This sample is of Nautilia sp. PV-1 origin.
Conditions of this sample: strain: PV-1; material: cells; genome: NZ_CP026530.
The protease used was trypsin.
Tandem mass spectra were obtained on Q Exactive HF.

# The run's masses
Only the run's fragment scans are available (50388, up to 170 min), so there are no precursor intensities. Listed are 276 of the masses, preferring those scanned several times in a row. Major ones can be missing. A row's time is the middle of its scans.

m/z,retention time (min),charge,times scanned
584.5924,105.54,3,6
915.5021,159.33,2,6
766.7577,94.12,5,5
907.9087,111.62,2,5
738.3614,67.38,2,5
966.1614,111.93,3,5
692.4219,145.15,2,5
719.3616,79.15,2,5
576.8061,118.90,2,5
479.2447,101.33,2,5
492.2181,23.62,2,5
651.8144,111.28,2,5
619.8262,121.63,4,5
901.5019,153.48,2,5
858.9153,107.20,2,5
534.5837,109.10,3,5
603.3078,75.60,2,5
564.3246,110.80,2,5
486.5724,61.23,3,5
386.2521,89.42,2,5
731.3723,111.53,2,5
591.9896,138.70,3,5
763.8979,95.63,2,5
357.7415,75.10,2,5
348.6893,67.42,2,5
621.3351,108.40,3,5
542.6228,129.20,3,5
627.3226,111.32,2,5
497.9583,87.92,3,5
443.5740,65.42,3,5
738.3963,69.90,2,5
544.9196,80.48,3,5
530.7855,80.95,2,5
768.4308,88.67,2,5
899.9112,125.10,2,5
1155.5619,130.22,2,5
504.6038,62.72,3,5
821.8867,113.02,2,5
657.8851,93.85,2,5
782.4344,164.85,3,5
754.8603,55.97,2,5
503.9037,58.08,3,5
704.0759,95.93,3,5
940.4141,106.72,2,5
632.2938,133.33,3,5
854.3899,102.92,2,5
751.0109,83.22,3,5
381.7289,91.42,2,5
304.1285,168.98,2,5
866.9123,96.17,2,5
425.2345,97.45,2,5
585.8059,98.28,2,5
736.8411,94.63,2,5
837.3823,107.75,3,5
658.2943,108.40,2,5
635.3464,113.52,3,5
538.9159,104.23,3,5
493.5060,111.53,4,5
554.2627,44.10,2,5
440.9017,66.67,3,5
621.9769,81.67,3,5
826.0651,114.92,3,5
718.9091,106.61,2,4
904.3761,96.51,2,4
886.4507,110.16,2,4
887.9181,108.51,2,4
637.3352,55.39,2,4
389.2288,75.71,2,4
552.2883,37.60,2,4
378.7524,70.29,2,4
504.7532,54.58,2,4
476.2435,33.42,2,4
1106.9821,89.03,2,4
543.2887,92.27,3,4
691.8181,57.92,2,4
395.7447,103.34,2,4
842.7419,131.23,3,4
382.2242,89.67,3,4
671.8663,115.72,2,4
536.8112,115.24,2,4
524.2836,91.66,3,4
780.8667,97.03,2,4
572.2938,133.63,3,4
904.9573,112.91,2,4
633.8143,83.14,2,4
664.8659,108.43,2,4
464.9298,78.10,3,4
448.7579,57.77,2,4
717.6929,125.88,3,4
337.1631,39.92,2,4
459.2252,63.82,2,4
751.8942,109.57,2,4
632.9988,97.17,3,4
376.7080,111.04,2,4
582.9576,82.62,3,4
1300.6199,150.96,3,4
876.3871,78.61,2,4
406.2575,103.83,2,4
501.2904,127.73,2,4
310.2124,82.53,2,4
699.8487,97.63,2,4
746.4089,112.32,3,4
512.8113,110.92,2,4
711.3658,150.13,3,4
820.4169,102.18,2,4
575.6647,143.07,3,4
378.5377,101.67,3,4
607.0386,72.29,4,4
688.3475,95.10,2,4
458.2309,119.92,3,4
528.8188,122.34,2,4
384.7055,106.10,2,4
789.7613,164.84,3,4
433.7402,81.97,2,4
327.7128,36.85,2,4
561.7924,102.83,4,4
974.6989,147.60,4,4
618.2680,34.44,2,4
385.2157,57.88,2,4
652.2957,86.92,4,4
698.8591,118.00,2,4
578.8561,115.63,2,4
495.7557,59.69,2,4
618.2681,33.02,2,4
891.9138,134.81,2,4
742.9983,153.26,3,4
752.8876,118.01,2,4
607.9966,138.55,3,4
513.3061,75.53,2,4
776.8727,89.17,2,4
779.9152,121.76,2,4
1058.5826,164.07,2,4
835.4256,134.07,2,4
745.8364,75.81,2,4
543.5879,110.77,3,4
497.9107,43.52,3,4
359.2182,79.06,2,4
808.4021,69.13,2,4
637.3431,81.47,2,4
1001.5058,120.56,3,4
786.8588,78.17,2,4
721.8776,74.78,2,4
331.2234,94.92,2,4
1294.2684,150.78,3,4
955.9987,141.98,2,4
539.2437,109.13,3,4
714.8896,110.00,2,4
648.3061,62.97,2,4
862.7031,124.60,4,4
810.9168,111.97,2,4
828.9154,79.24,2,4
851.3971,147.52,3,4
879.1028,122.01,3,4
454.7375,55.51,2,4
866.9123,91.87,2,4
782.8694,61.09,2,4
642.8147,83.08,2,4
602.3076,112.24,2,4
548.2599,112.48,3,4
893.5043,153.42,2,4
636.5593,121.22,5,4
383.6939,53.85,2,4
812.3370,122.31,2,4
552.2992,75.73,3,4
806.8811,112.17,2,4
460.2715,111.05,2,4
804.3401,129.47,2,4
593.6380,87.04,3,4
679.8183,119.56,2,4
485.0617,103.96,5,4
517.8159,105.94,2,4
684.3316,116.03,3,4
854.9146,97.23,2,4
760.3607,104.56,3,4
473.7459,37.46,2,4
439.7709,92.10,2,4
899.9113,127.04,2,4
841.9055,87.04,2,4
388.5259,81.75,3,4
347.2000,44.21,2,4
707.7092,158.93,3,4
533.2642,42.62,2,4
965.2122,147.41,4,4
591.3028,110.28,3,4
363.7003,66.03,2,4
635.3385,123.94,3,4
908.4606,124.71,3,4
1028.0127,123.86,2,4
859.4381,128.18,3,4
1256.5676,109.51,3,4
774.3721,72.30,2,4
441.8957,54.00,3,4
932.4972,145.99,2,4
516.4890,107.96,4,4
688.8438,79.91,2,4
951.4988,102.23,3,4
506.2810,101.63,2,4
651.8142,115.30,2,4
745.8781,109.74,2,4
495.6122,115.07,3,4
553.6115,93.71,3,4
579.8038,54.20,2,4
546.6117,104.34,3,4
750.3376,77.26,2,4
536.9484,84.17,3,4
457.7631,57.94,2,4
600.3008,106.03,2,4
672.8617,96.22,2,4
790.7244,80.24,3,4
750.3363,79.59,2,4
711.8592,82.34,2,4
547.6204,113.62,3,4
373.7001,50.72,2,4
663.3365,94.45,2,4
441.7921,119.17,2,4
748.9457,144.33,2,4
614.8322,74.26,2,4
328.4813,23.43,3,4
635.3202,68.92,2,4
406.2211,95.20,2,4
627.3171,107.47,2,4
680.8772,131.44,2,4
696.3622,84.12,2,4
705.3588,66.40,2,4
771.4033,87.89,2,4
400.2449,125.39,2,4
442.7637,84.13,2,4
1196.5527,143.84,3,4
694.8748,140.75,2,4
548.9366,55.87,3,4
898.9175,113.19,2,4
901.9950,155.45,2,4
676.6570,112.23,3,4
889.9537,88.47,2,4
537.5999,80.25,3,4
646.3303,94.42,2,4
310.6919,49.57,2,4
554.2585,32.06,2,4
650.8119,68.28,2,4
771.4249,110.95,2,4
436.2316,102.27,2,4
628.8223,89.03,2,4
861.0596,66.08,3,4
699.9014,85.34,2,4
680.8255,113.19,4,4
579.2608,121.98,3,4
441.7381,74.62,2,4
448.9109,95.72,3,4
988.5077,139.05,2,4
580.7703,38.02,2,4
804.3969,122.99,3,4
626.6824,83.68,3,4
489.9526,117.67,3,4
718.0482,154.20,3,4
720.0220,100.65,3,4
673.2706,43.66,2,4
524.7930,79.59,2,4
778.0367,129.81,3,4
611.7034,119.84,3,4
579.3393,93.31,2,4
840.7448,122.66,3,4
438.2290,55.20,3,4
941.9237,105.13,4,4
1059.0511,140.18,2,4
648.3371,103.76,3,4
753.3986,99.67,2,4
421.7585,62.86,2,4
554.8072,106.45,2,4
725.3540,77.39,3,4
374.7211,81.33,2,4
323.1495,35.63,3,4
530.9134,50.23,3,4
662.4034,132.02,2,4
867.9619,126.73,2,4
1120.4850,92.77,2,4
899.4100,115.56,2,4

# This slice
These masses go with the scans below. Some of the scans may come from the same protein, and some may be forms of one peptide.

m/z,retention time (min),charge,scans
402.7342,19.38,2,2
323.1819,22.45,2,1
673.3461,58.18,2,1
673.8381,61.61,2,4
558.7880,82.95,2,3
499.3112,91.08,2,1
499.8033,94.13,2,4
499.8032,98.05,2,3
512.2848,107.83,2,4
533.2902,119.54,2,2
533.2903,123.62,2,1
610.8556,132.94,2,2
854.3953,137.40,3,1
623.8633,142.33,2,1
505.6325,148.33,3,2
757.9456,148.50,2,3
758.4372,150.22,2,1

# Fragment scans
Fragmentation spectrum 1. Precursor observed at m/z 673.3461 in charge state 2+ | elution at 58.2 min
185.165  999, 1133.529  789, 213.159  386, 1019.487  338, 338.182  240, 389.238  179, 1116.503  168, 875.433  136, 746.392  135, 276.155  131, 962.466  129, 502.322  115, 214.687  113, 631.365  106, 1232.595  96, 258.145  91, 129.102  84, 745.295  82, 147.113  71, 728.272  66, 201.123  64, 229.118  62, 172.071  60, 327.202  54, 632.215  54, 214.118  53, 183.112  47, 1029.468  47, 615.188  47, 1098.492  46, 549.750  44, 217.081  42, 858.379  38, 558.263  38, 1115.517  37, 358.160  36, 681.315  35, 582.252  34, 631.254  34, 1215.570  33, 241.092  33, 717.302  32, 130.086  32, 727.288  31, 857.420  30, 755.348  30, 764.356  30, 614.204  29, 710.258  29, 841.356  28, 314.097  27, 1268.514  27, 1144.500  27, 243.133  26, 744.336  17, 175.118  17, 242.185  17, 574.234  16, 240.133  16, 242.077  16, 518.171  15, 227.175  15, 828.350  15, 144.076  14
Interpretation: IVNGSEDEIIEK (confidence 99%)
Protein: 5-methyltetrahydropteroyltriglutamate--homocysteine methyltransferase (metE, B9L8D5, Nautilia profundicola)
Labelled peaks:
ion	m/z
a2	185.165
y10	1133.529
b2	213.159
y9	1019.487
y3	389.238
y10-NH3	1116.503
y7	875.433
y6	746.392
y2	276.155
y8	962.466
y4	502.322
y5	631.365
y11	1232.595
y2-H2O	258.145
y1-H2O	129.102
y1	147.113
int(NG)	172.071
b3	327.202
int(VN)	214.118
int(SE)	217.081
y10-H2O²⁺	558.263
y10-H2O	1115.517
int(DEI)	358.160
y11-NH3	1215.570
y1-NH3	130.086
y7-H2O	857.420
int(EI)	243.133
int(II)	227.175
int(NG-CO)	144.076

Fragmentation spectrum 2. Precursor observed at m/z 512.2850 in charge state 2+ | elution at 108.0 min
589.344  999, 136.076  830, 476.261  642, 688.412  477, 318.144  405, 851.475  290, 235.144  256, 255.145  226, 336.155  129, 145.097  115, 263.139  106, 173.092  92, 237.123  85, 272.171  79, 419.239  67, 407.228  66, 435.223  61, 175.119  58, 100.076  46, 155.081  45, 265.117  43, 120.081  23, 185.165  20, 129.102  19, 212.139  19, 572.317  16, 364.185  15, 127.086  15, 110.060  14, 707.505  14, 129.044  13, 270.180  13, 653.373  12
Interpretation: ATYVIGFPR (confidence 99%)
Protein: 5-methyltetrahydropteroyltriglutamate--homocysteine methyltransferase (metE, B9L8D5, Nautilia profundicola)
Labelled peaks:
ion	m/z
y5	589.344
Y immonium	136.076
y4	476.261
y6	688.412
b3-H2O	318.144
y7	851.475
int(YV-CO)	235.144
y2-NH3	255.145
b3	336.155
a2	145.097
int(YV)	263.139
b2	173.092
int(TY-CO)	237.123
y2	272.171
y3	419.239
a4	407.228
b4	435.223
y1	175.119
b2-H2O	155.081
int(TY)	265.117
F immonium	120.081
y5-NH3	572.317
int(TYV)	364.185
int(VIG)	270.180

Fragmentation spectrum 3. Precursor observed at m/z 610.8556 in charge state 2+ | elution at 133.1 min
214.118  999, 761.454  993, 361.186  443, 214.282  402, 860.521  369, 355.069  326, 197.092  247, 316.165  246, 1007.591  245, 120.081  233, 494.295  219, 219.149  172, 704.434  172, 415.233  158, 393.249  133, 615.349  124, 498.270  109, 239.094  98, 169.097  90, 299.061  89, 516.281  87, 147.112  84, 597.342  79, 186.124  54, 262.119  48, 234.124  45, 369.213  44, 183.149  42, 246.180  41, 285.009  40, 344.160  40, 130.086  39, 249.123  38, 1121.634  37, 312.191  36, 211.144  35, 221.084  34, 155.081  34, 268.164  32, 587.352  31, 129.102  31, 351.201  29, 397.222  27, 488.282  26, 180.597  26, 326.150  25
Interpretation: VNFVGPITFVK (confidence 99%)
Protein: 5-methyltetrahydropteroyltriglutamate--homocysteine methyltransferase (metE, B9L8D5, Nautilia profundicola)
Labelled peaks:
ion	m/z
b2	214.118
y7	761.454
b3	361.186
y8	860.521
b2-NH3	197.092
y9	1007.591
F immonium	120.081
y4	494.295
y6	704.434
y3	393.249
y1	147.112
a2	186.124
int(NF)	262.119
int(NF-CO)	234.124
int(GPIT)	369.213
int(PI-CO)	183.149
y2	246.180
b3-NH3	344.160
y1-NH3	130.086
int(TF)	249.123
y10	1121.634
int(PIT)	312.191
int(PI)	211.144
int(GP)	155.081
int(GPI)	268.164
y1-H2O	129.102

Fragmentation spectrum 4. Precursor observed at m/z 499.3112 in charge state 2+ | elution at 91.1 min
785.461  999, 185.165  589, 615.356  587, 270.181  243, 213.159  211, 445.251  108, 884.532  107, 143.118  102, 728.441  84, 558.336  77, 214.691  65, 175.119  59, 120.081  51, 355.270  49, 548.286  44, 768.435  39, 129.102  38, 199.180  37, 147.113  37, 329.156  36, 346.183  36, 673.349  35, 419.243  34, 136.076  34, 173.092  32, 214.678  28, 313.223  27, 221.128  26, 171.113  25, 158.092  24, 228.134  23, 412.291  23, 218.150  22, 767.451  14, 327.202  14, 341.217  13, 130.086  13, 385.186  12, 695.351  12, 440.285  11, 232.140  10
Interpretation: IVGIGIVNGR (confidence 99%)
Protein: 5-methyltetrahydropteroyltriglutamate--homocysteine methyltransferase (metE, B9L8D5, Nautilia profundicola)
Labelled peaks:
ion	m/z
y8	785.461
a2	185.165
y6	615.356
b3	270.181
b2	213.159
y4	445.251
y9	884.532
int(GI-CO)	143.118
y7	728.441
y5	558.336
y1	175.119
y8-NH3	768.435
y3-NH3	329.156
y3	346.183
int(GI)	171.113
y1-NH3	158.092
int(GIG)	228.134
a5	412.291
int(IVN)	327.202
int(GIGI)	341.217
b5	440.285
y2	232.140

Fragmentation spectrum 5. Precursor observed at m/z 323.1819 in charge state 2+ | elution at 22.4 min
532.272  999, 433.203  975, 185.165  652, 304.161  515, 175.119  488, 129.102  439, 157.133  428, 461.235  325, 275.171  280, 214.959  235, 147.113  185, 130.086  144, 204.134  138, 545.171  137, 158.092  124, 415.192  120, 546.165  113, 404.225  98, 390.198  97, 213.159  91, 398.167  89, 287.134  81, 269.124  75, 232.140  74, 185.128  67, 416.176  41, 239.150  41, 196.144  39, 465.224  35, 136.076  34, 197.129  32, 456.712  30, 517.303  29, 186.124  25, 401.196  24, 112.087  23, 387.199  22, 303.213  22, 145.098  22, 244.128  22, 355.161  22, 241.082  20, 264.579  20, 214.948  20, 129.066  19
Interpretation: ALADAGK (confidence 85%)
Protein: 5-methyltetrahydropteroyltriglutamate--homocysteine methyltransferase (metE, B9L8D5, Nautilia profundicola)
Labelled peaks:
ion	m/z
y1-H2O	129.102
a2	157.133
y5	461.235
y3	275.171
y1	147.113
y1-NH3	130.086
y2	204.134
y4	390.198
b2	185.128
y2-H2O	186.124

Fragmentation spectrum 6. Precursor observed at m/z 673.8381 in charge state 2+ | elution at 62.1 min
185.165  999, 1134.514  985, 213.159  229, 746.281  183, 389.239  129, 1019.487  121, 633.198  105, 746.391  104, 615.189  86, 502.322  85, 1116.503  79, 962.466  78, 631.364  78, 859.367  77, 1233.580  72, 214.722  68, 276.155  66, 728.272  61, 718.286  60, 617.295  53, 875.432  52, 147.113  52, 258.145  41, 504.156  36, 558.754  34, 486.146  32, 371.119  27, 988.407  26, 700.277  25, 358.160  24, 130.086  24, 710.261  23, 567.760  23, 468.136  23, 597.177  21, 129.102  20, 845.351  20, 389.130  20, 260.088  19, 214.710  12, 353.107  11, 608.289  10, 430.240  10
Compared with scan 1, this peptide measures about 0.98 Da heavier. The peaks in common include scan 1's y2, y3, y4, y5, y6, y7, y8 and y9. Moved by the same mass: that scan's y10 to 1134.514, y11 to 1233.580.
Interpretation: IVN[Deamidated]GSEDEIIEK (confidence 99%)
Protein: 5-methyltetrahydropteroyltriglutamate--homocysteine methyltransferase (metE, B9L8D5, Nautilia profundicola)
Labelled peaks:
ion	m/z
a2	185.165
y10	1134.514
b2	213.159
y3	389.239
y9	1019.487
y6	746.391
y4	502.322
y10-H2O	1116.503
y8	962.466
y5	631.364
y11	1233.580
y2	276.155
y11²⁺	617.295
y7	875.432
y1	147.113
y2-H2O	258.145
y10-H2O²⁺	558.754
int(DEI)	358.160
y1-NH3	130.086
y10²⁺	567.760
y1-H2O	129.102
b8	845.351
int(N[Deamidated]GSE)	389.130
int(N[Deamidated]GS)	260.088
y11-H2O²⁺	608.289

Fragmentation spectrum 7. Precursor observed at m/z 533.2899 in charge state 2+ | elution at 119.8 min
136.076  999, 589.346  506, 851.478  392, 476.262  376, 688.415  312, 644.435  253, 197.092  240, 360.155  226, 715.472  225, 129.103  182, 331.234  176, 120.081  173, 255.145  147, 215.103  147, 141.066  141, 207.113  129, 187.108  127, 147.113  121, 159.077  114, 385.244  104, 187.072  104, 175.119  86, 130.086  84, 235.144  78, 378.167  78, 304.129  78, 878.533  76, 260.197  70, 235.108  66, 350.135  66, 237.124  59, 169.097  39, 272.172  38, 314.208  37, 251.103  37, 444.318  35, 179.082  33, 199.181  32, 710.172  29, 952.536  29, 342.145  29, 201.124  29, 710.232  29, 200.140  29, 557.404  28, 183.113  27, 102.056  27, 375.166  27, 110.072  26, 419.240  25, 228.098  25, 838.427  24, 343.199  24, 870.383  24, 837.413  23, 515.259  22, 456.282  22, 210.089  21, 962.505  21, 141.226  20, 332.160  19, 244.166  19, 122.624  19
Relative to scan 2, this peptide measures about 42.01 Da heavier. Recurring here: that scan's y1, y2, y3, y4, y5, y6 and y7. Moved by the same mass: scan 2's b2 to 215.103, b3 to 378.167.
Interpretation: [Acetyl]-ATYVIGFPR (confidence 99%)
Protein: 5-methyltetrahydropteroyltriglutamate--homocysteine methyltransferase (metE, B9L8D5, Nautilia profundicola)
Labelled peaks:
ion	m/z
Y immonium	136.076
y5	589.346
y7	851.478
y4	476.262
y6	688.415
b2-H2O	197.092
b3-H2O	360.155
F immonium	120.081
y2-NH3	255.145
b2	215.103
a2	187.108
y1	175.119
b3	378.167
y2	272.172
y3	419.240

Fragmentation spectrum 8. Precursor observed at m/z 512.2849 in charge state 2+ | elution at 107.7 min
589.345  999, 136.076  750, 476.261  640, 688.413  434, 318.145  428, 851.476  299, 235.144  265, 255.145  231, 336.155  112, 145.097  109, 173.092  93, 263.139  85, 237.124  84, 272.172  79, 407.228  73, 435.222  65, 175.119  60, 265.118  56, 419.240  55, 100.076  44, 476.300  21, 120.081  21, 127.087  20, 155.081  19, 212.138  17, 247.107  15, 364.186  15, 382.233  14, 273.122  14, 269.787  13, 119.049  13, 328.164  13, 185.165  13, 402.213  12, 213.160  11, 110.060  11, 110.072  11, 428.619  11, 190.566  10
Same precursor as scan 2 and at about the same time. Recurring here: that scan's b4, y1, y2, y3, y4, y5, y6 and y7.
Interpretation: ATYVIGFPR (confidence 99%)
Protein: 5-methyltetrahydropteroyltriglutamate--homocysteine methyltransferase (metE, B9L8D5, Nautilia profundicola)
Labelled peaks:
ion	m/z
y5	589.345
Y immonium	136.076
y4	476.261
y6	688.413
b3-H2O	318.145
y7	851.476
int(YV-CO)	235.144
y2-NH3	255.145
b3	336.155
a2	145.097
b2	173.092
int(YV)	263.139
int(TY-CO)	237.124
y2	272.172
a4	407.228
b4	435.222
y1	175.119
int(TY)	265.118
y3	419.240
F immonium	120.081
b2-H2O	155.081
int(TY-H2O)	247.107
int(TYV)	364.186
int(VI-CO)	185.165
y3-NH3	402.213
int(VI)	213.160

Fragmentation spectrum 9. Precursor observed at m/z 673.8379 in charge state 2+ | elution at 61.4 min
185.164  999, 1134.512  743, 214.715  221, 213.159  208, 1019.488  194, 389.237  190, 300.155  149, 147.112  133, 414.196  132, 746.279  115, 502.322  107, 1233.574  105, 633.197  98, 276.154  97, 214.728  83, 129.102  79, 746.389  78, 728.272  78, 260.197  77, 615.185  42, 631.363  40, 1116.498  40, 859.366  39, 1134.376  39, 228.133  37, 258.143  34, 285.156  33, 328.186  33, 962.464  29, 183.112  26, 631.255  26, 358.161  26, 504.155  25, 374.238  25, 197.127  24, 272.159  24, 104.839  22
The same precursor as scan 6. Recurring here: scan 6's y3, y4, y5, y6, y8, y9, y10 and y11.
Interpretation: IVN[Deamidated]GSEDEIIEK (confidence 99%)
Protein: 5-methyltetrahydropteroyltriglutamate--homocysteine methyltransferase (metE, B9L8D5, Nautilia profundicola)
Labelled peaks:
ion	m/z
a2	185.164
y10	1134.512
b2	213.159
y9	1019.488
y3	389.237
y1	147.112
y4	502.322
y11	1233.574
y2	276.154
y1-H2O	129.102
y6	746.389
y5	631.363
y10-H2O	1116.498
y2-H2O	258.143
b3	328.186
y8	962.464
int(DEI)	358.161

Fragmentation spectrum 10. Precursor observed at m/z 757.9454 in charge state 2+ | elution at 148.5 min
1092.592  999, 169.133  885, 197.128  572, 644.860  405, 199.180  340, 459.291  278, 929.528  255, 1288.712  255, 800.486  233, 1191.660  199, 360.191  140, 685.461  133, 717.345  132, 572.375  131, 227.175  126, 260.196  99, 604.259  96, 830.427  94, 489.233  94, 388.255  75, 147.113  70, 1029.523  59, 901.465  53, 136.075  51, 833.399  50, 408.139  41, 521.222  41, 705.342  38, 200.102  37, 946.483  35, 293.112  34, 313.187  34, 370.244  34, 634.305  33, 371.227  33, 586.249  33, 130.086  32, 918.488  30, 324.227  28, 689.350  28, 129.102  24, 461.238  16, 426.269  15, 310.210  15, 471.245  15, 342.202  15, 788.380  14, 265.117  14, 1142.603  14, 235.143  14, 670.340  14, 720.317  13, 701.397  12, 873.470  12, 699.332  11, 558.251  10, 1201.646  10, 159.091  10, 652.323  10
Interpretation: LIPVYEDLIAQIK (confidence 99%)
Protein: 5-methyltetrahydropteroyltriglutamate--homocysteine methyltransferase (metE, B9L8D5, Nautilia profundicola)
Labelled peaks:
ion	m/z
y9	1092.592
int(PV-CO)	169.133
int(PV)	197.128
y11²⁺	644.860
a2	199.180
y4	459.291
y8	929.528
y11	1288.712
y7	800.486
y10	1191.660
int(PVY)	360.191
y6	685.461
int(PVYEDL)	717.345
y5	572.375
b2	227.175
y2	260.196
int(PVYED)	604.259
b7	830.427
int(PVYE)	489.233
y3	388.255
y1	147.113
Y immonium	136.075
int(YED)	408.139
int(YEDL)	521.222
int(AQ)	200.102
int(YE)	293.112
int(IAQ)	313.187
y3-H2O	370.244
y3-NH3	371.227
y1-NH3	130.086
b3	324.227
y1-H2O	129.102
int(LIAQ)	426.269
int(IPV)	310.210
int(EDLI)	471.245
int(DLI)	342.202
int(YE-CO)	265.117
y12²⁺	701.397

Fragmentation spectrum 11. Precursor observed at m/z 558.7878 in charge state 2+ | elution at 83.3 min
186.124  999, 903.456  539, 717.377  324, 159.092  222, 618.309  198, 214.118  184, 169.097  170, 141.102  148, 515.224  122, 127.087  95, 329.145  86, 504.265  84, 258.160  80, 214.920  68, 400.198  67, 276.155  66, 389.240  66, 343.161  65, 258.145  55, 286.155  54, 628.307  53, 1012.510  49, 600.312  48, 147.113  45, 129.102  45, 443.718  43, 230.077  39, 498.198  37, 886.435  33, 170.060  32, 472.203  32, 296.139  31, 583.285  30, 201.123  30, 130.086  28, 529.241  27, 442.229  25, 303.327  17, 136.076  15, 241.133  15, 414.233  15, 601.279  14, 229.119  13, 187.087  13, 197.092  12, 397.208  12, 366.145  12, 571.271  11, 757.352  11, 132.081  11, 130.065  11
Interpretation: NVWVNDIEK (confidence 99%)
Protein: 5-methyltetrahydropteroyltriglutamate--homocysteine methyltransferase (metE, B9L8D5, Nautilia profundicola)
Labelled peaks:
ion	m/z
a2	186.124
y7	903.456
y6	717.377
W immonium	159.092
y5	618.309
b2	214.118
int(WVND)	515.224
int(VND)	329.145
y4	504.265
int(VW-CO)	258.160
b3	400.198
y2	276.155
y3	389.240
int(NDI)	343.161
y2-H2O	258.145
int(VW)	286.155
y1	147.113
y1-H2O	129.102
y7-NH3²⁺	443.718
int(ND)	230.077
y7-NH3	886.435
int(NDIE)	472.203
int(DI-CO)	201.123
y1-NH3	130.086
int(VNDI)	442.229
y5-NH3	601.279
int(DI)	229.119
b2-NH3	197.092

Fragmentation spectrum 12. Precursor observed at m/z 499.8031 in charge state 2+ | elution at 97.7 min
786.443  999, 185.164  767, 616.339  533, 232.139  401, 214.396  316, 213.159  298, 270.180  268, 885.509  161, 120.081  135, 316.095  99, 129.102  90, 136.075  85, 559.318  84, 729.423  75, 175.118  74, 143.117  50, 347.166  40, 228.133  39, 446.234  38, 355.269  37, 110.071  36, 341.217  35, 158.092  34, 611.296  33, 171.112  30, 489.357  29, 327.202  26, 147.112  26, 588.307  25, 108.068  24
Against scan 4, the neutral mass is about 0.98 Da heavier. Recurring here: that scan's b2, b3, y1 and y2. Moved by the same mass: that scan's y3 to 347.166, y4 to 446.234, y5 to 559.318, y6 to 616.339, y7 to 729.423.
Interpretation: IVGIGIVN[Deamidated]GR (confidence 99%)
Protein: 5-methyltetrahydropteroyltriglutamate--homocysteine methyltransferase (metE, B9L8D5, Nautilia profundicola)
Labelled peaks:
ion	m/z
y8	786.443
a2	185.164
y6	616.339
y2	232.139
b2	213.159
b3	270.180
y9	885.509
y5	559.318
y7	729.423
y1	175.118
int(GI-CO)	143.117
y3	347.166
int(GIG)	228.133
y4	446.234
int(GIGI)	341.217
y1-NH3	158.092
int(GI)	171.112
int(VGIG)	327.202

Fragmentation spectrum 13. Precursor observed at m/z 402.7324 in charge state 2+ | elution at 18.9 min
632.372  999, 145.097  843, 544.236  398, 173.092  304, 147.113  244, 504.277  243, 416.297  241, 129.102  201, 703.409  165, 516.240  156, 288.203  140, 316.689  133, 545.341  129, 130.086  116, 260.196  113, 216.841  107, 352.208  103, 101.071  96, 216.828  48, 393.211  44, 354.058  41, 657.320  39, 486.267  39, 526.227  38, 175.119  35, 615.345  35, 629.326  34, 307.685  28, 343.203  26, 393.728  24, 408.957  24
Interpretation: TASELRK (confidence 99%)
Protein: 5-methyltetrahydropteroyltriglutamate--homocysteine methyltransferase (metE, B9L8D5, Nautilia profundicola)
Labelled peaks:
ion	m/z
y5	632.372
a2	145.097
b2	173.092
y1	147.113
y3	416.297
y1-H2O	129.102
y6	703.409
y5²⁺	316.689
y4	545.341
y1-NH3	130.086
y6²⁺	352.208
int(SELR)	486.267
y5-NH3	615.345
y5-H2O²⁺	307.685
y6-H2O²⁺	343.203
prec-H2O²⁺	393.728

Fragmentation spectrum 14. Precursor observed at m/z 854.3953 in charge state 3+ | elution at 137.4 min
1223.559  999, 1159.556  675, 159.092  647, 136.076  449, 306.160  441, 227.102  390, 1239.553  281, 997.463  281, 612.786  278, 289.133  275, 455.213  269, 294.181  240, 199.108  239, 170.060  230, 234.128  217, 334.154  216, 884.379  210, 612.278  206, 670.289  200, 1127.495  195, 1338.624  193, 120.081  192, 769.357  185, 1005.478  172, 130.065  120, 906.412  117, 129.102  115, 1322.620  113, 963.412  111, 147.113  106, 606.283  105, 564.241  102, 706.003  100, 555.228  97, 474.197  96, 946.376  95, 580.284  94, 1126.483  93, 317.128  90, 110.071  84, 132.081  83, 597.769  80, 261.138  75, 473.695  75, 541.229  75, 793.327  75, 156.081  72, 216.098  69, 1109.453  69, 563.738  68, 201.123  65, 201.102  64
Interpretation: WFNTNYHYIVPELDVNM[Oxidation]DFK (confidence 99%)
Protein: 5-methyltetrahydropteroyltriglutamate--homocysteine methyltransferase (metE, B9L8D5, Nautilia profundicola)
Labelled peaks:
ion	m/z
y10	1223.559
y10-CH4SO	1159.556
W immonium	159.092
Y immonium	136.076
a2	306.160
int(PE)	227.102
b9	1239.553
y8	997.463
y10²⁺ M+1	612.786
int(PELD)	455.213
y2	294.181
int(PE-CO)	199.108
b2	334.154
y7	884.379
y10²⁺	612.278
y5	670.289
b10	1338.624
F immonium	120.081
y6	769.357
y1-H2O	129.102
y11	1322.620
b7	963.412
y1	147.113
y5-CH4SO	606.283
b8-NH3²⁺	555.228
b7-NH3	946.376
y10-CH4SO²⁺	580.284
b8	1126.483
H immonium	110.071
b7-NH3²⁺	473.695
int(NT)	216.098
b8-NH3	1109.453
b8²⁺	563.738

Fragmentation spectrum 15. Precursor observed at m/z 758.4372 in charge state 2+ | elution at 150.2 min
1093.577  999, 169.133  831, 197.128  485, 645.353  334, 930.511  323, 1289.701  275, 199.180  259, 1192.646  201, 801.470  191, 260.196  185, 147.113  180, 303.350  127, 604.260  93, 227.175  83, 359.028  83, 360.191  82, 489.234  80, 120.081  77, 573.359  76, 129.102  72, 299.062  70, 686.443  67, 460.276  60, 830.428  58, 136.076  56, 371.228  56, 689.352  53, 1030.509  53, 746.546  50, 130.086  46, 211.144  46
Against scan 10, the neutral mass is about 0.98 Da heavier. Shared peaks include scan 10's b2, b7, y1 and y2. Moved by the same mass: that scan's y4 to 460.276, y5 to 573.359, y6 to 686.443, y7 to 801.470, y8 to 930.511.
Interpretation: LIPVYEDLIAQ[Deamidated]IK (confidence 98%)
Protein: 5-methyltetrahydropteroyltriglutamate--homocysteine methyltransferase (metE, B9L8D5, Nautilia profundicola)
Labelled peaks:
ion	m/z
y9	1093.577
int(PV-CO)	169.133
int(PV)	197.128
y11²⁺	645.353
y8	930.511
y11	1289.701
a2	199.180
y10	1192.646
y7	801.470
y2	260.196
y1	147.113
int(PVYED)	604.260
b2	227.175
int(PVY)	360.191
int(PVYE)	489.234
y5	573.359
y1-H2O	129.102
y6	686.443
y4	460.276
b7	830.428
Y immonium	136.076
y3-H2O	371.228
y1-NH3	130.086
int(IP)	211.144

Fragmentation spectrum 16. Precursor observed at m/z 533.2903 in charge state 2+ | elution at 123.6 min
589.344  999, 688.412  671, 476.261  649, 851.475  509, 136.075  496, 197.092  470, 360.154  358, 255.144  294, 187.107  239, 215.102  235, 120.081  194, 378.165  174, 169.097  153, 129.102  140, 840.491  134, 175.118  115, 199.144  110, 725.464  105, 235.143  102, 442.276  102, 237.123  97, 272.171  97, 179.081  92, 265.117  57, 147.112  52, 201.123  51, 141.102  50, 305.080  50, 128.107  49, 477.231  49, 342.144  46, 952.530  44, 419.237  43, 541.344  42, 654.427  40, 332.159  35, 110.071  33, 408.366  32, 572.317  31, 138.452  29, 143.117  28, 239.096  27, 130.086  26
Same precursor as scan 7, but 4 min later. Shared peaks include scan 7's b3, y1, y2, y3, y4, y5, y6 and y7.
Interpretation: [Acetyl]-ATYVIGFPR (confidence 99%)
Protein: 5-methyltetrahydropteroyltriglutamate--homocysteine methyltransferase (metE, B9L8D5, Nautilia profundicola)
Labelled peaks:
ion	m/z
y5	589.344
y6	688.412
y4	476.261
y7	851.475
Y immonium	136.075
b2-H2O	197.092
b3-H2O	360.154
y2-NH3	255.144
a2	187.107
b2	215.102
F immonium	120.081
b3	378.165
y1	175.118
int(TY-CO)	237.123
y2	272.171
int(TY)	265.117
b4	477.231
y8	952.530
y3	419.237

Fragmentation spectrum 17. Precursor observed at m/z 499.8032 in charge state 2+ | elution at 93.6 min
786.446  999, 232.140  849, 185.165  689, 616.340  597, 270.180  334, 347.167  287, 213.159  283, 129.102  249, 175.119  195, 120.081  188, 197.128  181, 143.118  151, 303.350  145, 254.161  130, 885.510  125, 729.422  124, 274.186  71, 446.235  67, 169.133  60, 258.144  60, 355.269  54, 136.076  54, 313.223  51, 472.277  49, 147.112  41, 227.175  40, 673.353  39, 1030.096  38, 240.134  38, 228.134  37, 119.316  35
The same precursor as scan 12, but 4 min earlier. Recurring here: that scan's y1, y2, y3, y4, y6, y7, y8 and y9.
Interpretation: IVGIGIVN[Deamidated]GR (confidence 99%)
Protein: 5-methyltetrahydropteroyltriglutamate--homocysteine methyltransferase (metE, B9L8D5, Nautilia profundicola)
Labelled peaks:
ion	m/z
y8	786.446
y2	232.140
a2	185.165
y6	616.340
b3	270.180
y3	347.167
b2	213.159
y1	175.119
y9	885.510
y7	729.422
y4	446.235
int(GIG)	228.134

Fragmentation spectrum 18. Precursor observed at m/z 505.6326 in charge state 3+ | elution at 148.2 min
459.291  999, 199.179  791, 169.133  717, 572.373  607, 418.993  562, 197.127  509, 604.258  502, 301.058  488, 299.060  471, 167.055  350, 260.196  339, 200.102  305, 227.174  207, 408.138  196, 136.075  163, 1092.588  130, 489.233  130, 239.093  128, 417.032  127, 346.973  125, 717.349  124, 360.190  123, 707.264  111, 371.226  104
The same neutral mass as scan 10, at another charge and at about the same time. Recurring here: that scan's b2, y2, y4, y5 and y9.
Interpretation: LIPVYEDLIAQIK (confidence 90%)
Protein: 5-methyltetrahydropteroyltriglutamate--homocysteine methyltransferase (metE, B9L8D5, Nautilia profundicola)
Labelled peaks:
ion	m/z
y4	459.291
a2	199.179
int(PV-CO)	169.133
y5	572.373
int(PV)	197.127
int(PVYED)	604.258
y2	260.196
int(AQ)	200.102
b2	227.174
int(YED)	408.138
Y immonium	136.075
y9	1092.588
int(PVYE)	489.233
int(PVY)	360.190
y3-NH3	371.226

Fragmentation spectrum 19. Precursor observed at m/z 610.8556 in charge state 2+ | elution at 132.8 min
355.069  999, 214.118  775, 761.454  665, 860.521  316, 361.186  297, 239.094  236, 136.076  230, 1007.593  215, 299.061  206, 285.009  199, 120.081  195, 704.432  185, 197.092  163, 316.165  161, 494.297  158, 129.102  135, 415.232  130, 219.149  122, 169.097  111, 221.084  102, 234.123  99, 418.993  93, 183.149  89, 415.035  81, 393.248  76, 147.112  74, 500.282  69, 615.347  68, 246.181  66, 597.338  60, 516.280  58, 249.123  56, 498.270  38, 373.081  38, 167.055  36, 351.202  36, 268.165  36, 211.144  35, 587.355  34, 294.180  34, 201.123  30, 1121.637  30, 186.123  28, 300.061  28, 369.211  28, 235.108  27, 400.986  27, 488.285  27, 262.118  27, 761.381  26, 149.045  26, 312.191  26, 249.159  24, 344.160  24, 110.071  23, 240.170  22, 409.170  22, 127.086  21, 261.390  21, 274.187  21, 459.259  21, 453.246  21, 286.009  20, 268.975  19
The same precursor as scan 3 and at about the same time. The peaks in common include that scan's y2, y3, y4, y6, y7, y8, y9 and y10.
Interpretation: VNFVGPITFVK (confidence 99%)
Protein: 5-methyltetrahydropteroyltriglutamate--homocysteine methyltransferase (metE, B9L8D5, Nautilia profundicola)
Labelled peaks:
ion	m/z
b2	214.118
y7	761.454
y8	860.521
b3	361.186
y9	1007.593
F immonium	120.081
y6	704.432
b2-NH3	197.092
y4	494.297
y1-H2O	129.102
int(NF-CO)	234.123
int(PI-CO)	183.149
y3	393.248
y1	147.112
y2	246.181
int(TF)	249.123
int(GPI)	268.165
int(PI)	211.144
int(PIT-H2O)	294.180
y10	1121.637
a2	186.123
int(GPIT)	369.211
int(NF)	262.118
int(PIT)	312.191
b3-NH3	344.160
int(PITF)	459.259

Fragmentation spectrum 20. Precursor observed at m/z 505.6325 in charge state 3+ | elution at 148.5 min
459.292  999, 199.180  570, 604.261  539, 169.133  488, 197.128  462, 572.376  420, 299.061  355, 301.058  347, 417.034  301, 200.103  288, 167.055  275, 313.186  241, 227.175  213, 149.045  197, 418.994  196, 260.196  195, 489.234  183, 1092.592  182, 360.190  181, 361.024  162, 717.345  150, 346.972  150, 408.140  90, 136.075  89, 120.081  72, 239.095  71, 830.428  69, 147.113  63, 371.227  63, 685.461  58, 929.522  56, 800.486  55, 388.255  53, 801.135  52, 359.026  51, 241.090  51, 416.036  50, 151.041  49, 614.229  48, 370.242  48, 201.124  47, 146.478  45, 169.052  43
Same precursor as scan 18 and at about the same time. Shared peaks include scan 18's b2, y2, y4, y5 and y9.
Interpretation: LIPVYEDLIAQIK (confidence 99%)
Protein: 5-methyltetrahydropteroyltriglutamate--homocysteine methyltransferase (metE, B9L8D5, Nautilia profundicola)
Labelled peaks:
ion	m/z
y4	459.292
a2	199.180
int(PVYED)	604.261
y5	572.376
int(IAQ)	313.186
b2	227.175
y2	260.196
int(PVYE)	489.234
y9	1092.592
int(PVY)	360.190
int(PVYEDL)	717.345
int(YED)	408.140
Y immonium	136.075
b7	830.428
y1	147.113
y3-NH3	371.227
y6	685.461
y8	929.522
y7	800.486
y3	388.255
y3-H2O	370.242

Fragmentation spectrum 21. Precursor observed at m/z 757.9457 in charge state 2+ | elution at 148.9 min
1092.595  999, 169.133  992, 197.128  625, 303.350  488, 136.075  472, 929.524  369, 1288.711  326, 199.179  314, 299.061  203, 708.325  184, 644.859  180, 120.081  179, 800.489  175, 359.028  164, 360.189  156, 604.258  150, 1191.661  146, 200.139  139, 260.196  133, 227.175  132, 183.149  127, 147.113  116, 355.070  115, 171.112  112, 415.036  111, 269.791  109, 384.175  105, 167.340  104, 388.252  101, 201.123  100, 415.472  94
Same precursor as scan 10 and at about the same time. The peaks in common include that scan's y2, y3, y7, y8, y9, y10, y11 and y11²⁺.
Interpretation: LIPVYEDLIAQIK (confidence 99%)
Protein: 5-methyltetrahydropteroyltriglutamate--homocysteine methyltransferase (metE, B9L8D5, Nautilia profundicola)
Labelled peaks:
ion	m/z
y9	1092.595
int(PV-CO)	169.133
int(PV)	197.128
Y immonium	136.075
y8	929.524
y11	1288.711
a2	199.179
y11²⁺	644.859
y7	800.489
int(PVY)	360.189
int(PVYED)	604.258
y10	1191.661
y2	260.196
b2	227.175
y1	147.113
y3	388.252

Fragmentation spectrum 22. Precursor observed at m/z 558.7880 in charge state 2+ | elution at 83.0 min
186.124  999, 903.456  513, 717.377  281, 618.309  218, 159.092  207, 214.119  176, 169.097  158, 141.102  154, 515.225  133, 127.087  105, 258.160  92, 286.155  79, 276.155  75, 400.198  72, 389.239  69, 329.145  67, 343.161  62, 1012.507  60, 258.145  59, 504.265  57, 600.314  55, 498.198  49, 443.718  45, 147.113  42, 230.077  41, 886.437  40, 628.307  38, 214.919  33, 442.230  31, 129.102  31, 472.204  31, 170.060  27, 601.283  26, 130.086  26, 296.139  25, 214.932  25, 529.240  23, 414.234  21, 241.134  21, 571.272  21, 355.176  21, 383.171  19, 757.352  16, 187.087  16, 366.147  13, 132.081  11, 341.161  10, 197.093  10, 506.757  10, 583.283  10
The same precursor as scan 11 and at about the same time. Recurring here: that scan's b3, y1, y2, y3, y4, y5, y6 and y7.
Interpretation: NVWVNDIEK (confidence 99%)
Protein: 5-methyltetrahydropteroyltriglutamate--homocysteine methyltransferase (metE, B9L8D5, Nautilia profundicola)
Labelled peaks:
ion	m/z
a2	186.124
y7	903.456
y6	717.377
y5	618.309
W immonium	159.092
b2	214.119
int(WVND)	515.225
int(VW-CO)	258.160
int(VW)	286.155
y2	276.155
b3	400.198
y3	389.239
int(VND)	329.145
int(NDI)	343.161
y2-H2O	258.145
y4	504.265
y7-NH3²⁺	443.718
y1	147.113
int(ND)	230.077
y7-NH3	886.437
int(VNDI)	442.230
y1-H2O	129.102
int(NDIE)	472.204
y5-NH3	601.283
y1-NH3	130.086
b3-NH3	383.171
b2-NH3	197.093

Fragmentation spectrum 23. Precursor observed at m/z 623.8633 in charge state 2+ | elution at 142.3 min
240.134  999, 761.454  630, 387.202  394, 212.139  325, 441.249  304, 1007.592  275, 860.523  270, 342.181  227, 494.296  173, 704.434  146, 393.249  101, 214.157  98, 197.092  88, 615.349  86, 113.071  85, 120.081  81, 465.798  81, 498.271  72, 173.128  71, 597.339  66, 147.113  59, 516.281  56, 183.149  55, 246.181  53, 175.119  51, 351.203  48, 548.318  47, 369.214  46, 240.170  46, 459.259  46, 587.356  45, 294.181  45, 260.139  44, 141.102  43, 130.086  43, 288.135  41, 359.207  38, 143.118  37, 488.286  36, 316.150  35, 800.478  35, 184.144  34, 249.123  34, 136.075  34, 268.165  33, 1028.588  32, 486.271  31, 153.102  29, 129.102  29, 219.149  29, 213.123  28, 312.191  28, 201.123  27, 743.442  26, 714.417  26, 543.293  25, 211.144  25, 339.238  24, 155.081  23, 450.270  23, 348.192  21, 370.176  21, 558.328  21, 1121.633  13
Compared with scan 3, this peptide measures about 26.02 Da heavier. Shared peaks include scan 3's y2, y3, y4, y6, y7, y8, y9 and y10. Shifted by that mass: scan 3's b2 to 240.134, b3 to 387.202.
Interpretation: [Delta:H(2)C(2)]-VNFVGPITFVK (confidence 90%)
Protein: 5-methyltetrahydropteroyltriglutamate--homocysteine methyltransferase (metE, B9L8D5, Nautilia profundicola)
Labelled peaks:
ion	m/z
b2	240.134
y7	761.454
b3	387.202
a2	212.139
y9	1007.592
y8	860.523
y4	494.296
y6	704.434
y3	393.249
prec-NH3²⁺	615.349
F immonium	120.081
y1	147.113
int(PI-CO)	183.149
y2	246.181
int(GPIT)	369.214
int(PITF)	459.259
int(PIT-H2O)	294.181
y1-NH3	130.086
a3	359.207
int(TF)	249.123
int(GPI)	268.165
b4	486.271
y1-H2O	129.102
int(PIT)	312.191
y7-H2O	743.442
b5	543.293
int(PI)	211.144
int(GP)	155.081
int(TFV)	348.192
b3-NH3	370.176
int(PITFV)	558.328
y10	1121.633

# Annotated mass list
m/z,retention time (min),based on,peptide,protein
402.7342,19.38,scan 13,TASELRK,metE
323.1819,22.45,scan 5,ALADAGK,metE
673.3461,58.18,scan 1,IVNGSEDEIIEK,metE
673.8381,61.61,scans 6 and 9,IVN[Deamidated]GSEDEIIEK,metE
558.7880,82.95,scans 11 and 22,NVWVNDIEK,metE
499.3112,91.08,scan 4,IVGIGIVNGR,metE
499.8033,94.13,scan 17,IVGIGIVN[Deamidated]GR,metE
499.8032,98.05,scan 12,IVGIGIVN[Deamidated]GR,metE
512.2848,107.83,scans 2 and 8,ATYVIGFPR,metE
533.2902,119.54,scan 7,[Acetyl]-ATYVIGFPR,metE
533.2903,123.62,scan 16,[Acetyl]-ATYVIGFPR,metE
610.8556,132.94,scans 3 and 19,VNFVGPITFVK,metE
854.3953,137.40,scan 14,WFNTNYHYIVPELDVNM[Oxidation]DFK,metE
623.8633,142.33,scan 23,[Delta:H(2)C(2)]-VNFVGPITFVK,metE
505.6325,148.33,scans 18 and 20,LIPVYEDLIAQIK,metE
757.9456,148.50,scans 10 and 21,LIPVYEDLIAQIK,metE
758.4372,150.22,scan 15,LIPVYEDLIAQ[Deamidated]IK,metE

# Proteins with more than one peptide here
- Scans 1, 2, 3, 4, 5, 6, 7, 8, 9, 10, 11, 12, 13, 14, 15, 16, 17, 18, 19, 20, 21, 22 and 23: 9 peptides of 5-methyltetrahydropteroyltriglutamate--homocysteine methyltransferase (metE, B9L8D5, Nautilia profundicola). These scans cover residues 2-10, 37-43, 110-129, 151-161, 165-189 and 266-291 of its 751 residues.